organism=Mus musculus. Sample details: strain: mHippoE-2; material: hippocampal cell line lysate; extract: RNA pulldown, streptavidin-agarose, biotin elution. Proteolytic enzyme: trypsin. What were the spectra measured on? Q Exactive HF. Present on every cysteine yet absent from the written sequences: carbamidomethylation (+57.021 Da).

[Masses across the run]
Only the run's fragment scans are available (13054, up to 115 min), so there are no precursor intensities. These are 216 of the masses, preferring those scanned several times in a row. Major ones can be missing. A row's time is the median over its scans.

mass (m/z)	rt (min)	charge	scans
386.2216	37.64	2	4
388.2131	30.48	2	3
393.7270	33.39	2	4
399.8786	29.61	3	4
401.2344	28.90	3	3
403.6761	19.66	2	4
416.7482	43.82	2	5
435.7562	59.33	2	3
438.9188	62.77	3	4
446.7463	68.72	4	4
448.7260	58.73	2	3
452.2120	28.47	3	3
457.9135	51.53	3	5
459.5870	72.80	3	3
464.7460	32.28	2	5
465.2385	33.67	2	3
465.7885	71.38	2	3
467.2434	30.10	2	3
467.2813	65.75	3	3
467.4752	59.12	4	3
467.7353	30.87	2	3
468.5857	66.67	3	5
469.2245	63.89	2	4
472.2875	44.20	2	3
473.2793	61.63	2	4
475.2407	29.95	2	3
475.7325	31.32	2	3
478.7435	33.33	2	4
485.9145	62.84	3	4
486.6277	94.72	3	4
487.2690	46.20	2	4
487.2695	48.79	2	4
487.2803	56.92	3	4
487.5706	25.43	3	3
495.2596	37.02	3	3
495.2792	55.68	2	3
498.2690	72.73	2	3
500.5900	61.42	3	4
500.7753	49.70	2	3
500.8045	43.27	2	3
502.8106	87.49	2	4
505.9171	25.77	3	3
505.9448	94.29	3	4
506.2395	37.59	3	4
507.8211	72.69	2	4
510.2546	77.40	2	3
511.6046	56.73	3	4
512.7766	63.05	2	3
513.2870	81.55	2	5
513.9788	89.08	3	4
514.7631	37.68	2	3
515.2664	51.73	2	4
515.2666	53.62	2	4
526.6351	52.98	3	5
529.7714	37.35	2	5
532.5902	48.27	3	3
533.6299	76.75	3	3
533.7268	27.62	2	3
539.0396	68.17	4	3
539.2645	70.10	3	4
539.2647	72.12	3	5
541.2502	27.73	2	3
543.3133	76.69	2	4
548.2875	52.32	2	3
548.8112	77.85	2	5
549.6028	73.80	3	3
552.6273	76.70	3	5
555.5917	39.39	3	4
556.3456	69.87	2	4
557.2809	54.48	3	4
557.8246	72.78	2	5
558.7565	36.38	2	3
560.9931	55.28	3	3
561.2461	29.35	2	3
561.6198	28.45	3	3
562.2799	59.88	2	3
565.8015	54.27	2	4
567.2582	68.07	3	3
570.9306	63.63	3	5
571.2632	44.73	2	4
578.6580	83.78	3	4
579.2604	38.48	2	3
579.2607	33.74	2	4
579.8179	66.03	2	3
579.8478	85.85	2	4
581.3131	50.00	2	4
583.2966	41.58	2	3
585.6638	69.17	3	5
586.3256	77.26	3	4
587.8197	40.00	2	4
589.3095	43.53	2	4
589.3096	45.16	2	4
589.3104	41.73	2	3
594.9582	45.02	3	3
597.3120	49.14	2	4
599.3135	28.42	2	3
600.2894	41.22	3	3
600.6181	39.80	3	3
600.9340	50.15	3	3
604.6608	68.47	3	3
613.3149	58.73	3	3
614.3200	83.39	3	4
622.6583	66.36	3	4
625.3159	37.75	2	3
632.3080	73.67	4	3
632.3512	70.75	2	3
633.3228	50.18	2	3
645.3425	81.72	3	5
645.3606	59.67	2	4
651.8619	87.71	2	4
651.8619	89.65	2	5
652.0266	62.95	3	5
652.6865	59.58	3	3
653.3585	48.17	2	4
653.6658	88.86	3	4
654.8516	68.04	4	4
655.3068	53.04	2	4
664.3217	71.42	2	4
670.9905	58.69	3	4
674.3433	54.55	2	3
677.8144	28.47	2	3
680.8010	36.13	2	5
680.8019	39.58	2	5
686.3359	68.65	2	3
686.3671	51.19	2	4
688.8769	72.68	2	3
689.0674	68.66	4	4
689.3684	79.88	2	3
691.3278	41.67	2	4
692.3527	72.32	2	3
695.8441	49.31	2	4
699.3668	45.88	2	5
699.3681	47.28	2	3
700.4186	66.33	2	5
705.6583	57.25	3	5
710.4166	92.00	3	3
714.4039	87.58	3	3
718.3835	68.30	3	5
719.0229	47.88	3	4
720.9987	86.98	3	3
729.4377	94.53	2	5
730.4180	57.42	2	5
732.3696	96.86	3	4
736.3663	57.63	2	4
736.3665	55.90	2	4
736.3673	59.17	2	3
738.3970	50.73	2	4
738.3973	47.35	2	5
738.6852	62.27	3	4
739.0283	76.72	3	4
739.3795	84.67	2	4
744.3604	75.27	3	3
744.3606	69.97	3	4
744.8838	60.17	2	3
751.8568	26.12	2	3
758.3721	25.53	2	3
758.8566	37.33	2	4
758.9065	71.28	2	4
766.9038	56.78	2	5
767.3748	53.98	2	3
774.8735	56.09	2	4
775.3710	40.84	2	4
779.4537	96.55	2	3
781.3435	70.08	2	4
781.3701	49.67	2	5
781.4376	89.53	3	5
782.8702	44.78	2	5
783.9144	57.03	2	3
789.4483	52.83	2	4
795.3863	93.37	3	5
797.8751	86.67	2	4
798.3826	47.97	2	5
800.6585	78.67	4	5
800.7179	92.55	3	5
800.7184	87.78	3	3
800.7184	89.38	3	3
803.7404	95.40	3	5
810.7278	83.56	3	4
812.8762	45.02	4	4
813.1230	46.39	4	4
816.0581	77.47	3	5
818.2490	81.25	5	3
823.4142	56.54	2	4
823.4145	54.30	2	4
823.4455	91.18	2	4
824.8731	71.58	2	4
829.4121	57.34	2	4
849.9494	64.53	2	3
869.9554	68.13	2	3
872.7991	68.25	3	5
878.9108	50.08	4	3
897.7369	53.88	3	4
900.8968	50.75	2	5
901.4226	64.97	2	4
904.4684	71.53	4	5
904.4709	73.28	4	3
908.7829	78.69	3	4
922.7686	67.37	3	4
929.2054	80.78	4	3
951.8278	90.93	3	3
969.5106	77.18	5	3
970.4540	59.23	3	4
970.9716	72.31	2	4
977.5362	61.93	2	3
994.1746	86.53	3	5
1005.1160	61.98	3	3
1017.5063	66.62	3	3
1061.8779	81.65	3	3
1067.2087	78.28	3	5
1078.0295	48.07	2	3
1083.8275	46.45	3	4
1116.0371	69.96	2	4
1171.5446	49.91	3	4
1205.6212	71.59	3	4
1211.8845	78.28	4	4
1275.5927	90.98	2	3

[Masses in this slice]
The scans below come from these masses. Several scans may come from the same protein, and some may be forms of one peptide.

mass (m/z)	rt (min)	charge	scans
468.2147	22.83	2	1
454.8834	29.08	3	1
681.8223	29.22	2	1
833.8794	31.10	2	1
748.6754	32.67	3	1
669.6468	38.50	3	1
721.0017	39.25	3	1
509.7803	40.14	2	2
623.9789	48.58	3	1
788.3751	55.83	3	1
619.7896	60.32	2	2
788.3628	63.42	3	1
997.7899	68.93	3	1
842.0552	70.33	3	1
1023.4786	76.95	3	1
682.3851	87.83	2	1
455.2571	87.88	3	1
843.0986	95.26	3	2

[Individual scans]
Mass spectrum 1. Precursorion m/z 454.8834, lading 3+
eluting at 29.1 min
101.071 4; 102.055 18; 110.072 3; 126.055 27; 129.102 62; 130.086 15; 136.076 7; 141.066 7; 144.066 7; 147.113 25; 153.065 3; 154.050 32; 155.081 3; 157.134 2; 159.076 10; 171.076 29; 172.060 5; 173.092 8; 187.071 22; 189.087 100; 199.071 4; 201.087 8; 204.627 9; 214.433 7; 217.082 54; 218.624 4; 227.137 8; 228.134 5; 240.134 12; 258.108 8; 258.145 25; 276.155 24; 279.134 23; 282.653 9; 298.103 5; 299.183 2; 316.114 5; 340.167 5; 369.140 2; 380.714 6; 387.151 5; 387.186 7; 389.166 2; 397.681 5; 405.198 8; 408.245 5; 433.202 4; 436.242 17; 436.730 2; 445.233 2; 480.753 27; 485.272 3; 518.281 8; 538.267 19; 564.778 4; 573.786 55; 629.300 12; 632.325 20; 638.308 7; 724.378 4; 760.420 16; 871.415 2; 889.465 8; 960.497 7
Interpreted peaks: 102.055 imm E | 129.102 y1-H2O | 130.086 y1-NH3 | 147.113 y1 | 159.076 int(AD-CO) | 173.092 int(EA-CO) | 187.071 int(AD) | 189.087 a2 | 199.071 b2-H2O | 201.087 int(EA) | 217.082 b2 | 228.134 int(NL) | 258.108 int(ADA) | 258.145 y2-H2O | 276.155 y2 | 298.103 int(EAD-H2O) | 316.114 int(EAD) | 380.714 y6^2+ | 387.151 int(EADA) | 387.186 y3-H2O | 405.198 y3 | 445.233 y7^2+ | 480.753 y8^2+ | 485.272 int(EKNL) | 518.281 y4 | 538.267 y9^2+ | 564.778 y10-H2O^2+ | 573.786 y10^2+ | 629.300 y11-H2O^2+ | 632.325 y5 | 638.308 y11^2+ | 760.420 y6 | 889.465 y7 | 960.497 y8
Candidate peptides:
1) SEADAEKNLEEK [99%]
Protein: Nucleolin (Ncl, P09405)

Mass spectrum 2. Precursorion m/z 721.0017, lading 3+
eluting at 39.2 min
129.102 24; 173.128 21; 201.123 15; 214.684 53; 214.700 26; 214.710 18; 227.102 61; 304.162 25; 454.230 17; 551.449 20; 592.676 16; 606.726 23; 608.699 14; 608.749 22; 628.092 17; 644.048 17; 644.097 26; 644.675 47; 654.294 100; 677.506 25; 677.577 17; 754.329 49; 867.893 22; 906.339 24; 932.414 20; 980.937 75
Interpreted peaks: 173.128 a2 | 201.123 b2 | 304.162 y2 | 454.230 int(PEVQ) | 654.294 y18^3+ | 754.329 y14^2+ | 867.893 y16^2+ | 906.339 y8 | 932.414 y17^2+ | 980.937 y18^2+
Candidate peptides:
1) LSPEVQSVAESKGDEADDER [90%]
Protein: Rho GTPase-activating protein 21 (Arhgap21, Q6DFV3)

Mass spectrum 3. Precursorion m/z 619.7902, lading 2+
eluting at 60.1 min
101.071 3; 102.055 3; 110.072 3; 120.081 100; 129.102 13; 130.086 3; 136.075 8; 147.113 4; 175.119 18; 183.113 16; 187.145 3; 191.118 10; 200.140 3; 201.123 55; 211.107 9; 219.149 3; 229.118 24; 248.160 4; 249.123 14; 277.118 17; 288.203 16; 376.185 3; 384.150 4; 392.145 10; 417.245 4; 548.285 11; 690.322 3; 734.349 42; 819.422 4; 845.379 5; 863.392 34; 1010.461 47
Interpreted peaks: 102.055 a1 | 120.081 imm F | 175.119 y1 | 201.123 a2 | 211.107 b2-H2O | 229.118 b2 | 249.123 int(FE-CO) | 277.118 int(FE) | 288.203 y2 | 376.185 b3 | 392.145 int(FED) | 417.245 y3 | 548.285 y4 | 734.349 y6 | 845.379 y7-H2O | 863.392 y7 | 1010.461 y8
Candidate peptides:
1) EVFEDAMEIR [99%]
Protein: Nucleolin (Ncl, P09405)

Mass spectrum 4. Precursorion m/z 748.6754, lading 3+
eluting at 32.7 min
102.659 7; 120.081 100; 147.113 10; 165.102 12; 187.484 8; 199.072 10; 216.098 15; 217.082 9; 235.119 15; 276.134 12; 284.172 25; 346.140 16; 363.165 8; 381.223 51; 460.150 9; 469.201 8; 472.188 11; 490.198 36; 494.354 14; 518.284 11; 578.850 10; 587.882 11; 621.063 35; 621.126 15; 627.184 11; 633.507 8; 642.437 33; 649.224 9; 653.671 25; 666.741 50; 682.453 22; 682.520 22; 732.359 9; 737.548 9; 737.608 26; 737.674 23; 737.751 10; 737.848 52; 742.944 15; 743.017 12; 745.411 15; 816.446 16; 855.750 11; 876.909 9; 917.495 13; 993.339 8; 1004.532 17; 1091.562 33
Interpreted peaks: 120.081 imm F | 147.113 y1 | 199.072 b2-H2O | 216.098 int(SQ) | 217.082 b2 | 235.119 int(HP) | 276.134 int(FQ) | 284.172 y2 | 346.140 b3-H2O | 363.165 int(SFQ) | 381.223 y3 | 518.284 y4 | 745.411 y6 | 816.446 y7 | 876.909 y16^2+ | 917.495 y8 | 1004.532 y9 | 1091.562 y10
Candidate peptides:
1) ESFQNM(+15.99)SQNASSTANIHPHK [99%]
Protein: Rho GTPase-activating protein 21 (Arhgap21, Q6DFV3)

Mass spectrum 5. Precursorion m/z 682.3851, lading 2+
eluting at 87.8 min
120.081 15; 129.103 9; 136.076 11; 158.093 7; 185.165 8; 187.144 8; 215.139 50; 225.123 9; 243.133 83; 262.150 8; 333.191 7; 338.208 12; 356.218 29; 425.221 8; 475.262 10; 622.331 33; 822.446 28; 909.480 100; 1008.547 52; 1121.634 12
Interpreted peaks: 120.081 imm F | 158.093 y1-NH3 | 215.139 a2 | 225.123 b2-H2O | 243.133 b2 | 262.150 y2 | 333.191 y3 | 338.208 b3-H2O | 356.218 b3 | 475.262 y5 | 622.331 y6 | 822.446 y8 | 909.480 y9 | 1008.547 y10 | 1121.634 y11
Candidate peptides:
1) ELLVSSIFAAASR [99%]
Protein: Rho GTPase-activating protein 21 (Arhgap21, Q6DFV3)

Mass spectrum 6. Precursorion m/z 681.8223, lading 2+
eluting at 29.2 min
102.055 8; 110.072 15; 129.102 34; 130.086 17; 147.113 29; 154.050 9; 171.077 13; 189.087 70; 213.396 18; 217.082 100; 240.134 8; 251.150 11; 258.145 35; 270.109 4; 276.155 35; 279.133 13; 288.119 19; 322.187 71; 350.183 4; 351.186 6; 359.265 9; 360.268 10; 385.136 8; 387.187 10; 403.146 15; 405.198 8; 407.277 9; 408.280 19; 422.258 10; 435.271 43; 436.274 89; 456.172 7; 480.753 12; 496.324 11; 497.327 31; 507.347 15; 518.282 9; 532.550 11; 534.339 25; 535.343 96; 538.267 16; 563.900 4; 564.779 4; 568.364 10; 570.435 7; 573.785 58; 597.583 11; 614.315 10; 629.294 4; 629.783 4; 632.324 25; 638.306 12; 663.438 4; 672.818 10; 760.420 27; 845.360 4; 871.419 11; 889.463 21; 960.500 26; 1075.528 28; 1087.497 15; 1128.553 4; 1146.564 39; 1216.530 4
The same neutral mass as scan 1, in a different charge state and at about the same time. Shared peaks include that scan's y5, y6, y7, y8, y8^2+, y9^2+, y10^2+ and y11^2+.
Interpreted peaks: 102.055 imm E | 129.102 y1-H2O | 130.086 y1-NH3 | 147.113 y1 | 189.087 a2 | 217.082 b2 | 258.145 y2-H2O | 270.109 b3-H2O | 276.155 y2 | 288.119 b3 | 385.136 b4-H2O | 387.187 y3-H2O | 403.146 b4 | 405.198 y3 | 456.172 b5-H2O | 480.753 y8^2+ | 518.282 y4 | 538.267 y9^2+ | 564.779 y10-H2O^2+ | 573.785 y10^2+ | 614.315 y5-H2O | 632.324 y5 | 638.306 y11^2+ | 672.818 prec-H2O^2+ | 760.420 y6 | 845.360 b8 | 889.463 y7 | 960.500 y8 | 1075.528 y9 | 1087.497 b10 | 1128.553 y10-H2O | 1146.564 y10 | 1216.530 b11
Candidate peptides:
1) SEADAEKNLEEK [99%]
Protein: Nucleolin (Ncl, P09405)

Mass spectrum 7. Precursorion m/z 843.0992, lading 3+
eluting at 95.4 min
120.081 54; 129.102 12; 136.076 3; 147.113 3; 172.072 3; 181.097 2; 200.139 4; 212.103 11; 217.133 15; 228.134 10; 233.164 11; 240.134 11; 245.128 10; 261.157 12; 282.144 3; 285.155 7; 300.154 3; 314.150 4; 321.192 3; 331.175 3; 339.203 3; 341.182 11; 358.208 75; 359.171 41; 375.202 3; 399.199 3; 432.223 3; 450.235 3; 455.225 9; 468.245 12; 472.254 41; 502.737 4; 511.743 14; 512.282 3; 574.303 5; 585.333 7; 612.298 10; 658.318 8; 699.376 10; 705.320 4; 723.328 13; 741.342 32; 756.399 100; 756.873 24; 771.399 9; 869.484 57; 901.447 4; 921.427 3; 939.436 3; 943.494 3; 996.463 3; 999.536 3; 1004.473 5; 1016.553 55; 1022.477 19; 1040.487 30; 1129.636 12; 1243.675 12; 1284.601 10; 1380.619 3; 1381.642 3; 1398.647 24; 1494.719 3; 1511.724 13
Interpreted peaks: 120.081 imm F | 129.102 y1-H2O | 147.113 y1 | 172.072 int(GN) | 200.139 int(NL-CO) | 212.103 int(NP) | 217.133 int(PF-CO) | 228.134 int(NL) | 240.134 b2 | 245.128 int(PF) | 261.157 y2 | 282.144 int(PTT-H2O) | 285.155 int(IGN) | 300.154 int(PTT) | 321.192 b3-H2O | 339.203 b3 | 341.182 y3-NH3 | 358.208 y3 | 359.171 int(PFN) | 375.202 int(FNL) | 399.199 int(GNLN) | 432.223 int(FIGN) | 450.235 b4-H2O | 455.225 y4-NH3 | 468.245 b4 | 472.254 y4 | 511.743 b10-H2O^2+ | 585.333 y5 | 612.298 b6 | 658.318 int(PTTPFN) | 699.376 y6 | 723.328 b7-H2O | 741.342 b7 | 756.399 y7 | 869.484 y8 | 921.427 b9-H2O | 939.436 b9 | 999.536 y9-NH3 | 1016.553 y9 | 1022.477 b10-H2O | 1040.487 b10 | 1129.636 y10 | 1243.675 y11 | 1284.601 b12 | 1398.647 b13 | 1494.719 b14-NH3 | 1511.724 b14
Candidate peptides:
1) (-17.03)-QKVEGSEPTTPFNLFIGNLNPNK [99%]
Protein: Nucleolin (Ncl, P09405)

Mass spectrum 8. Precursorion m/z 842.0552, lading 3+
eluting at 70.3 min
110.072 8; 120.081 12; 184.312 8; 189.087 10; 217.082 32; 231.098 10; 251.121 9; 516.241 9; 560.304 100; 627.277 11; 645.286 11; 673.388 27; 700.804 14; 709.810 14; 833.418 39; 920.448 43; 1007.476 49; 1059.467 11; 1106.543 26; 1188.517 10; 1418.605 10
Interpreted peaks: 110.072 imm H | 120.081 imm F | 189.087 a2 | 217.082 b2 | 231.098 int(ET) | 560.304 y6 | 645.286 b11^2+ | 673.388 y7 | 700.804 b12-H2O^2+ | 709.810 b12^2+ | 833.418 y8 | 920.448 y9 | 1007.476 y10 | 1059.467 b9 | 1106.543 y11 | 1188.517 b10 | 1418.605 b12
Candidate peptides:
1) SESTFEHQLETEVSSCLPGTSAK [90%]
Protein: Rho GTPase-activating protein 21 (Arhgap21, Q6DFV3)

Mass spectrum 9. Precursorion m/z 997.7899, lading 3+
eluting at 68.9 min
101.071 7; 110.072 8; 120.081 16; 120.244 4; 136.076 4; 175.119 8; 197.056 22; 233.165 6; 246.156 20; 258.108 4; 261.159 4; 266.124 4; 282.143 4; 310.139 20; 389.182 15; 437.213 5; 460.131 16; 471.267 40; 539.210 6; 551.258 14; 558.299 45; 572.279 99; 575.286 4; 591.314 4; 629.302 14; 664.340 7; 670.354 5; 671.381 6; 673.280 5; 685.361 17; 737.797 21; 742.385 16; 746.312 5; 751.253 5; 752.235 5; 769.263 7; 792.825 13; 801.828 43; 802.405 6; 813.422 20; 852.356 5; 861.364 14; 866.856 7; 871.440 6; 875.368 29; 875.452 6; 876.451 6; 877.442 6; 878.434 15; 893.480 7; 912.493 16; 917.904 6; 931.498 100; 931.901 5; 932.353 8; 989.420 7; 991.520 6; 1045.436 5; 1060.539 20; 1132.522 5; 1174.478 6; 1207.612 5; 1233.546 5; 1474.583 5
Interpreted peaks: 101.071 imm Q | 110.072 imm H | 136.076 imm Y | 175.119 y1 | 246.156 y2 | 266.124 b2 | 572.279 y5 | 629.302 b5 | 685.361 y6 | 742.385 b6 | 813.422 b7 | 871.440 y7 | 912.493 b8 | 1132.522 y9
Candidate peptides:
1) HQSYILAVNDQETGSDTTCWLPNDAR [90%]
Protein: Rho GTPase-activating protein 21 (Arhgap21, Q6DFV3)

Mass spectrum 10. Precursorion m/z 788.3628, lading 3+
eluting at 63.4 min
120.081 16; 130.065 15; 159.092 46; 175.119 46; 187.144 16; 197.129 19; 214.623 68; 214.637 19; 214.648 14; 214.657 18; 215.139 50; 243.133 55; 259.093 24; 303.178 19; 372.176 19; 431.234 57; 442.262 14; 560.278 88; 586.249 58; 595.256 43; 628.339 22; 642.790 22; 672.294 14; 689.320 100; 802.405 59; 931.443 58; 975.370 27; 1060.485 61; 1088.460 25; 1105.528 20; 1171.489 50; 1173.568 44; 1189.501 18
Interpreted peaks: -
Candidate peptides: unknown

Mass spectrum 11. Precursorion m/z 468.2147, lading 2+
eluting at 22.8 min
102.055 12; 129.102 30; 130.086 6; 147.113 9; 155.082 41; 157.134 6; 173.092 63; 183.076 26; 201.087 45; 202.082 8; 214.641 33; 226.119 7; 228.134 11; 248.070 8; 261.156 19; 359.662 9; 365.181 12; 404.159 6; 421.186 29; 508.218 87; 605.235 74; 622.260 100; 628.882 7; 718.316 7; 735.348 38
Interpreted peaks: 102.055 a1 | 129.102 y1-H2O | 130.086 y1-NH3 | 147.113 y1 | 173.092 a2 | 183.076 b2-H2O | 201.087 b2 | 202.082 int(NS) | 228.134 int(LN) | 248.070 int(SC) | 261.156 y2 | 359.662 y6-NH3^2+ | 404.159 y3-NH3 | 421.186 y3 | 508.218 y4 | 605.235 y5-NH3 | 622.260 y5 | 718.316 y6-NH3 | 735.348 y6
Candidate peptides:
1) EALNSCNK [99%]
Protein: Nucleolin (Ncl, P09405)

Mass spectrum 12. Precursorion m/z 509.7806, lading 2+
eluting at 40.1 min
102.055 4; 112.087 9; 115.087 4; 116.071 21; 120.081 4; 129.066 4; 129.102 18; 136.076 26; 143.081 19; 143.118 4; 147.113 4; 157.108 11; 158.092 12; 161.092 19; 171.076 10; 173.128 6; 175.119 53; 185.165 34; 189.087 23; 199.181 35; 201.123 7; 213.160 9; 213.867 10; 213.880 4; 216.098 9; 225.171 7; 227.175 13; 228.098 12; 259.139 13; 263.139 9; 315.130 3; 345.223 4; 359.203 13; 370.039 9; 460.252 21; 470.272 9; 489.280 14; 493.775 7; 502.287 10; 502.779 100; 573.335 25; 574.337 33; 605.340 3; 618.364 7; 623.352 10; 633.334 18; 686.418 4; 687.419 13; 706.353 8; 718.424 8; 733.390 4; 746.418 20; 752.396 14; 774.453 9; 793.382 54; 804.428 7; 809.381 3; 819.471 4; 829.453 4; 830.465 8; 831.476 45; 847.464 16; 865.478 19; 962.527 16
Interpreted peaks: 112.087 imm R-NH3 | 157.108 y1-H2O | 158.092 y1-NH3 | 161.092 a2 | 171.076 b2-H2O | 175.119 y1 | 189.087 b2 | 228.098 b3-H2O | 315.130 b4-H2O | 359.203 y3 | 460.252 y4 | 573.335 y5 | 686.418 y6 | 830.465 y8
Candidate peptides:
1) STGSLLTPSR [99%]
Protein: Rho GTPase-activating protein 21 (Arhgap21, Q6DFV3)

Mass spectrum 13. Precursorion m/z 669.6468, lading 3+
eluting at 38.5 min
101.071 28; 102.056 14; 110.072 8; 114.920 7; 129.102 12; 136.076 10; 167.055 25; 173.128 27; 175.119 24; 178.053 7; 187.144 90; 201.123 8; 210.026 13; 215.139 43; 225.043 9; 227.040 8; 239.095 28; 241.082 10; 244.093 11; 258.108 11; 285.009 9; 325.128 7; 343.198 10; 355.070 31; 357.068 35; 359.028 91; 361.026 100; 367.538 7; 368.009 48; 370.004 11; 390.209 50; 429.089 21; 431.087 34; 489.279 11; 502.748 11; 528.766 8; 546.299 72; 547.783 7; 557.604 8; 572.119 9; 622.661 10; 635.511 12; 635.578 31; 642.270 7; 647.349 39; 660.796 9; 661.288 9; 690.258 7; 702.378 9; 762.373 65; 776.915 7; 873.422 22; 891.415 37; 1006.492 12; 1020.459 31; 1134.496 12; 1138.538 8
Interpreted peaks: 101.071 imm Q | 102.056 imm E | 175.119 y1 | 187.144 a2 | 215.139 b2 | 343.198 b3 | 390.209 y3 | 489.279 y4 | 546.299 y5 | 647.349 y6 | 762.373 y7 | 873.422 b8 | 891.415 y8 | 1020.459 y9 | 1134.496 y10
Candidate peptides:
1) TIQESSNLNEEDTGVTNR [99%]
Protein: Rho GTPase-activating protein 21 (Arhgap21, Q6DFV3)

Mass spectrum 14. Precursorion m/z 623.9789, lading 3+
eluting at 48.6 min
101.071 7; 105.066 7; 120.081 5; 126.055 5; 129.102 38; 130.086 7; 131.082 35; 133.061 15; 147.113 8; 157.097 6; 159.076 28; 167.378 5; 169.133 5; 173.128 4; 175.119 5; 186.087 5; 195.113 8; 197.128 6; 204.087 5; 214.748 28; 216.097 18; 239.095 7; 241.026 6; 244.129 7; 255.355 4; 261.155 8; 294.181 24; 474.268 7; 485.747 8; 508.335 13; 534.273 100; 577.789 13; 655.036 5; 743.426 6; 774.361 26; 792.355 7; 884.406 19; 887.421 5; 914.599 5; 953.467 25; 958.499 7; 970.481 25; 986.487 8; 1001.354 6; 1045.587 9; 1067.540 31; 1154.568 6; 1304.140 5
Interpreted peaks: 101.071 imm Q | 120.081 imm F | 131.082 a2 | 159.076 b2 | 169.133 int(PV-CO) | 175.119 y1 | 186.087 int(QG) | 195.113 int(PP) | 197.128 int(PV) | 216.097 int(SQ) | 294.181 int(PPV) | 485.747 y8^2+ | 534.273 y9^2+ | 577.789 y10^2+ | 774.361 y6 | 953.467 y8-NH3 | 970.481 y8 | 1067.540 y9 | 1154.568 y10
Candidate peptides:
1) SASQGALTSPPVSFNNHR [90%]
Protein: Rho GTPase-activating protein 21 (Arhgap21, Q6DFV3)

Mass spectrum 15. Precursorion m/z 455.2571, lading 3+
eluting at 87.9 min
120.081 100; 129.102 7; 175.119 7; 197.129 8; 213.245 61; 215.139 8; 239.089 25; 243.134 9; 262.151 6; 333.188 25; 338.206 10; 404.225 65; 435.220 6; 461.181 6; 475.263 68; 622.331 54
Same neutral mass as scan 5, in a different charge state and at about the same time. The peaks in common include that scan's b2, y2, y3, y5 and y6.
Interpreted peaks: 120.081 imm F | 175.119 y1 | 215.139 a2 | 243.134 b2 | 262.151 y2 | 333.188 y3 | 338.206 b3-H2O | 404.225 y4 | 475.263 y5 | 622.331 y6
Candidate peptides:
1) ELLVSSIFAAASR [99%]
Protein: Rho GTPase-activating protein 21 (Arhgap21, Q6DFV3)

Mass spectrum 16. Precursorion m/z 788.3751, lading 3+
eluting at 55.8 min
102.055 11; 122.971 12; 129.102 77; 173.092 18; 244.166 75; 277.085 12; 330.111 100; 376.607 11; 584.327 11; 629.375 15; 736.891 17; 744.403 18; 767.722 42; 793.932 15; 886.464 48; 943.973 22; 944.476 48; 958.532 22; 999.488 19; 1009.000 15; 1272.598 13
Interpreted peaks: 102.055 a1 | 129.102 y1-H2O | 173.092 a2 | 244.166 y2 | 277.085 int(M(+15.99)E) | 330.111 b3-H2O | 629.375 y5 | 736.891 y13^2+ | 744.403 y6 | 886.464 y16^2+ | 943.973 y17^2+ | 944.476 y17^2+ M+1 | 958.532 y8 | 999.488 y18-H2O^2+
Candidate peptides:
1) EAM(+15.99)EDGEIDGN(+0.98)KVTLDWAKPK [80%]
Protein: Nucleolin (Ncl, P09405), if the peptide is right

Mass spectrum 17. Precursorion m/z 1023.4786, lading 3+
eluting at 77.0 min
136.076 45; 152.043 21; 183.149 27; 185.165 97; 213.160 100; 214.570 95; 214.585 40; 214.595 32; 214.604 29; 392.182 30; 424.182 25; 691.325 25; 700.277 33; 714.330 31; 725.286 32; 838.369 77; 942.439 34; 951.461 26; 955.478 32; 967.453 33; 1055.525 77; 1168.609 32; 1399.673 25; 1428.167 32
Interpreted peaks: 136.076 imm Y | 700.277 int(PSEEEQ) | 714.330 y6 | 942.439 y8 | 955.478 y17^2+ | 1055.525 y9 | 1168.609 y10 | 1399.673 y12
Candidate peptides:
1) EQTTPSEEEQPISVNACLIDISYSETK [60%]
Protein: Rho GTPase-activating protein 21 (Arhgap21, Q6DFV3), if the peptide is right

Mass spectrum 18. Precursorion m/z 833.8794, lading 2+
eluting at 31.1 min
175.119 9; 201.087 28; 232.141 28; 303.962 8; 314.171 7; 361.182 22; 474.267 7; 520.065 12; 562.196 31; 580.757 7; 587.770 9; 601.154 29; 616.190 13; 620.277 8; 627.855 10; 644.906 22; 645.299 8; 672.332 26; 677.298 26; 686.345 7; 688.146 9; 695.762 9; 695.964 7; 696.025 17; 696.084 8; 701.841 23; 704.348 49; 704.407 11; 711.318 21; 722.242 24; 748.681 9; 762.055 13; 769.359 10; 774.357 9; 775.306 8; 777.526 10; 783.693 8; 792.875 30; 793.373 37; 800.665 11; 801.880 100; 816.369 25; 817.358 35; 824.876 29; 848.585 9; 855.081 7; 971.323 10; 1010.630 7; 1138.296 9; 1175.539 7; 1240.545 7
Interpreted peaks: 175.119 y1 | 201.087 b2 | 232.141 y2 | 314.171 b3 | 361.182 y3 | 474.267 y4 | 620.277 y10^2+ | 645.299 y11-CH4SO^2+ | 677.298 y11^2+ | 686.345 y6-CH4SO | 769.359 y13^2+ | 801.880 prec-CH4SO^2+ | 824.876 prec-H2O^2+
Candidate peptides:
1) EALNSCNKM(+15.99)EIEGR [99%]
Protein: Nucleolin (Ncl, P09405)

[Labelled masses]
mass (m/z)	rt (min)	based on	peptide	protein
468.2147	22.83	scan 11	EALNSCNK	Ncl
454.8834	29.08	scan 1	SEADAEKNLEEK	Ncl
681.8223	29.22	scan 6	SEADAEKNLEEK	Ncl
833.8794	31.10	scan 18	EALNSCNKM(+15.99)EIEGR	Ncl
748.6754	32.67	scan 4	ESFQNM(+15.99)SQNASSTANIHPHK	Arhgap21
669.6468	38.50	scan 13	TIQESSNLNEEDTGVTNR	Arhgap21
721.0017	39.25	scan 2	LSPEVQSVAESKGDEADDER	Arhgap21
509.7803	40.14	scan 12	STGSLLTPSR	Arhgap21
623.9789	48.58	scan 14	SASQGALTSPPVSFNNHR	Arhgap21
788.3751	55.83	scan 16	EAM(+15.99)EDGEIDGN(+0.98)KVTLDWAKPK (uncertain)	Ncl, if the peptide is right
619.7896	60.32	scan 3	EVFEDAMEIR	Ncl
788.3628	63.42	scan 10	unlabelled	-
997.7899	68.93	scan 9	HQSYILAVNDQETGSDTTCWLPNDAR	Arhgap21
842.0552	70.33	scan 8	SESTFEHQLETEVSSCLPGTSAK	Arhgap21
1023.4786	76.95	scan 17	EQTTPSEEEQPISVNACLIDISYSETK (uncertain)	Arhgap21, if the peptide is right
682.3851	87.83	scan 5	ELLVSSIFAAASR	Arhgap21
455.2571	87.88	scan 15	ELLVSSIFAAASR	Arhgap21
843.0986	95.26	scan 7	(-17.03)-QKVEGSEPTTPFNLFIGNLNPNK	Ncl

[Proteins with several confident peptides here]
- Scans 1, 3, 6, 7, 11 and 18: 5 peptides of Nucleolin (Ncl, P09405). These scans cover residues 298-320, 413-422, 440-451 and 539-552 of its 707 residues. Scan 16 may belong here too.
- Scans 2, 4, 5, 8, 9, 12, 13, 14 and 15: 8 peptides of Rho GTPase-activating protein 21 (Arhgap21, Q6DFV3). These scans cover residues 470-487, 663-685, 747-772, 1028-1045, 1401-1413, 1591-1610, 1729-1738 and 1913-1932 of its 1945 residues. Scan 17 may belong here too.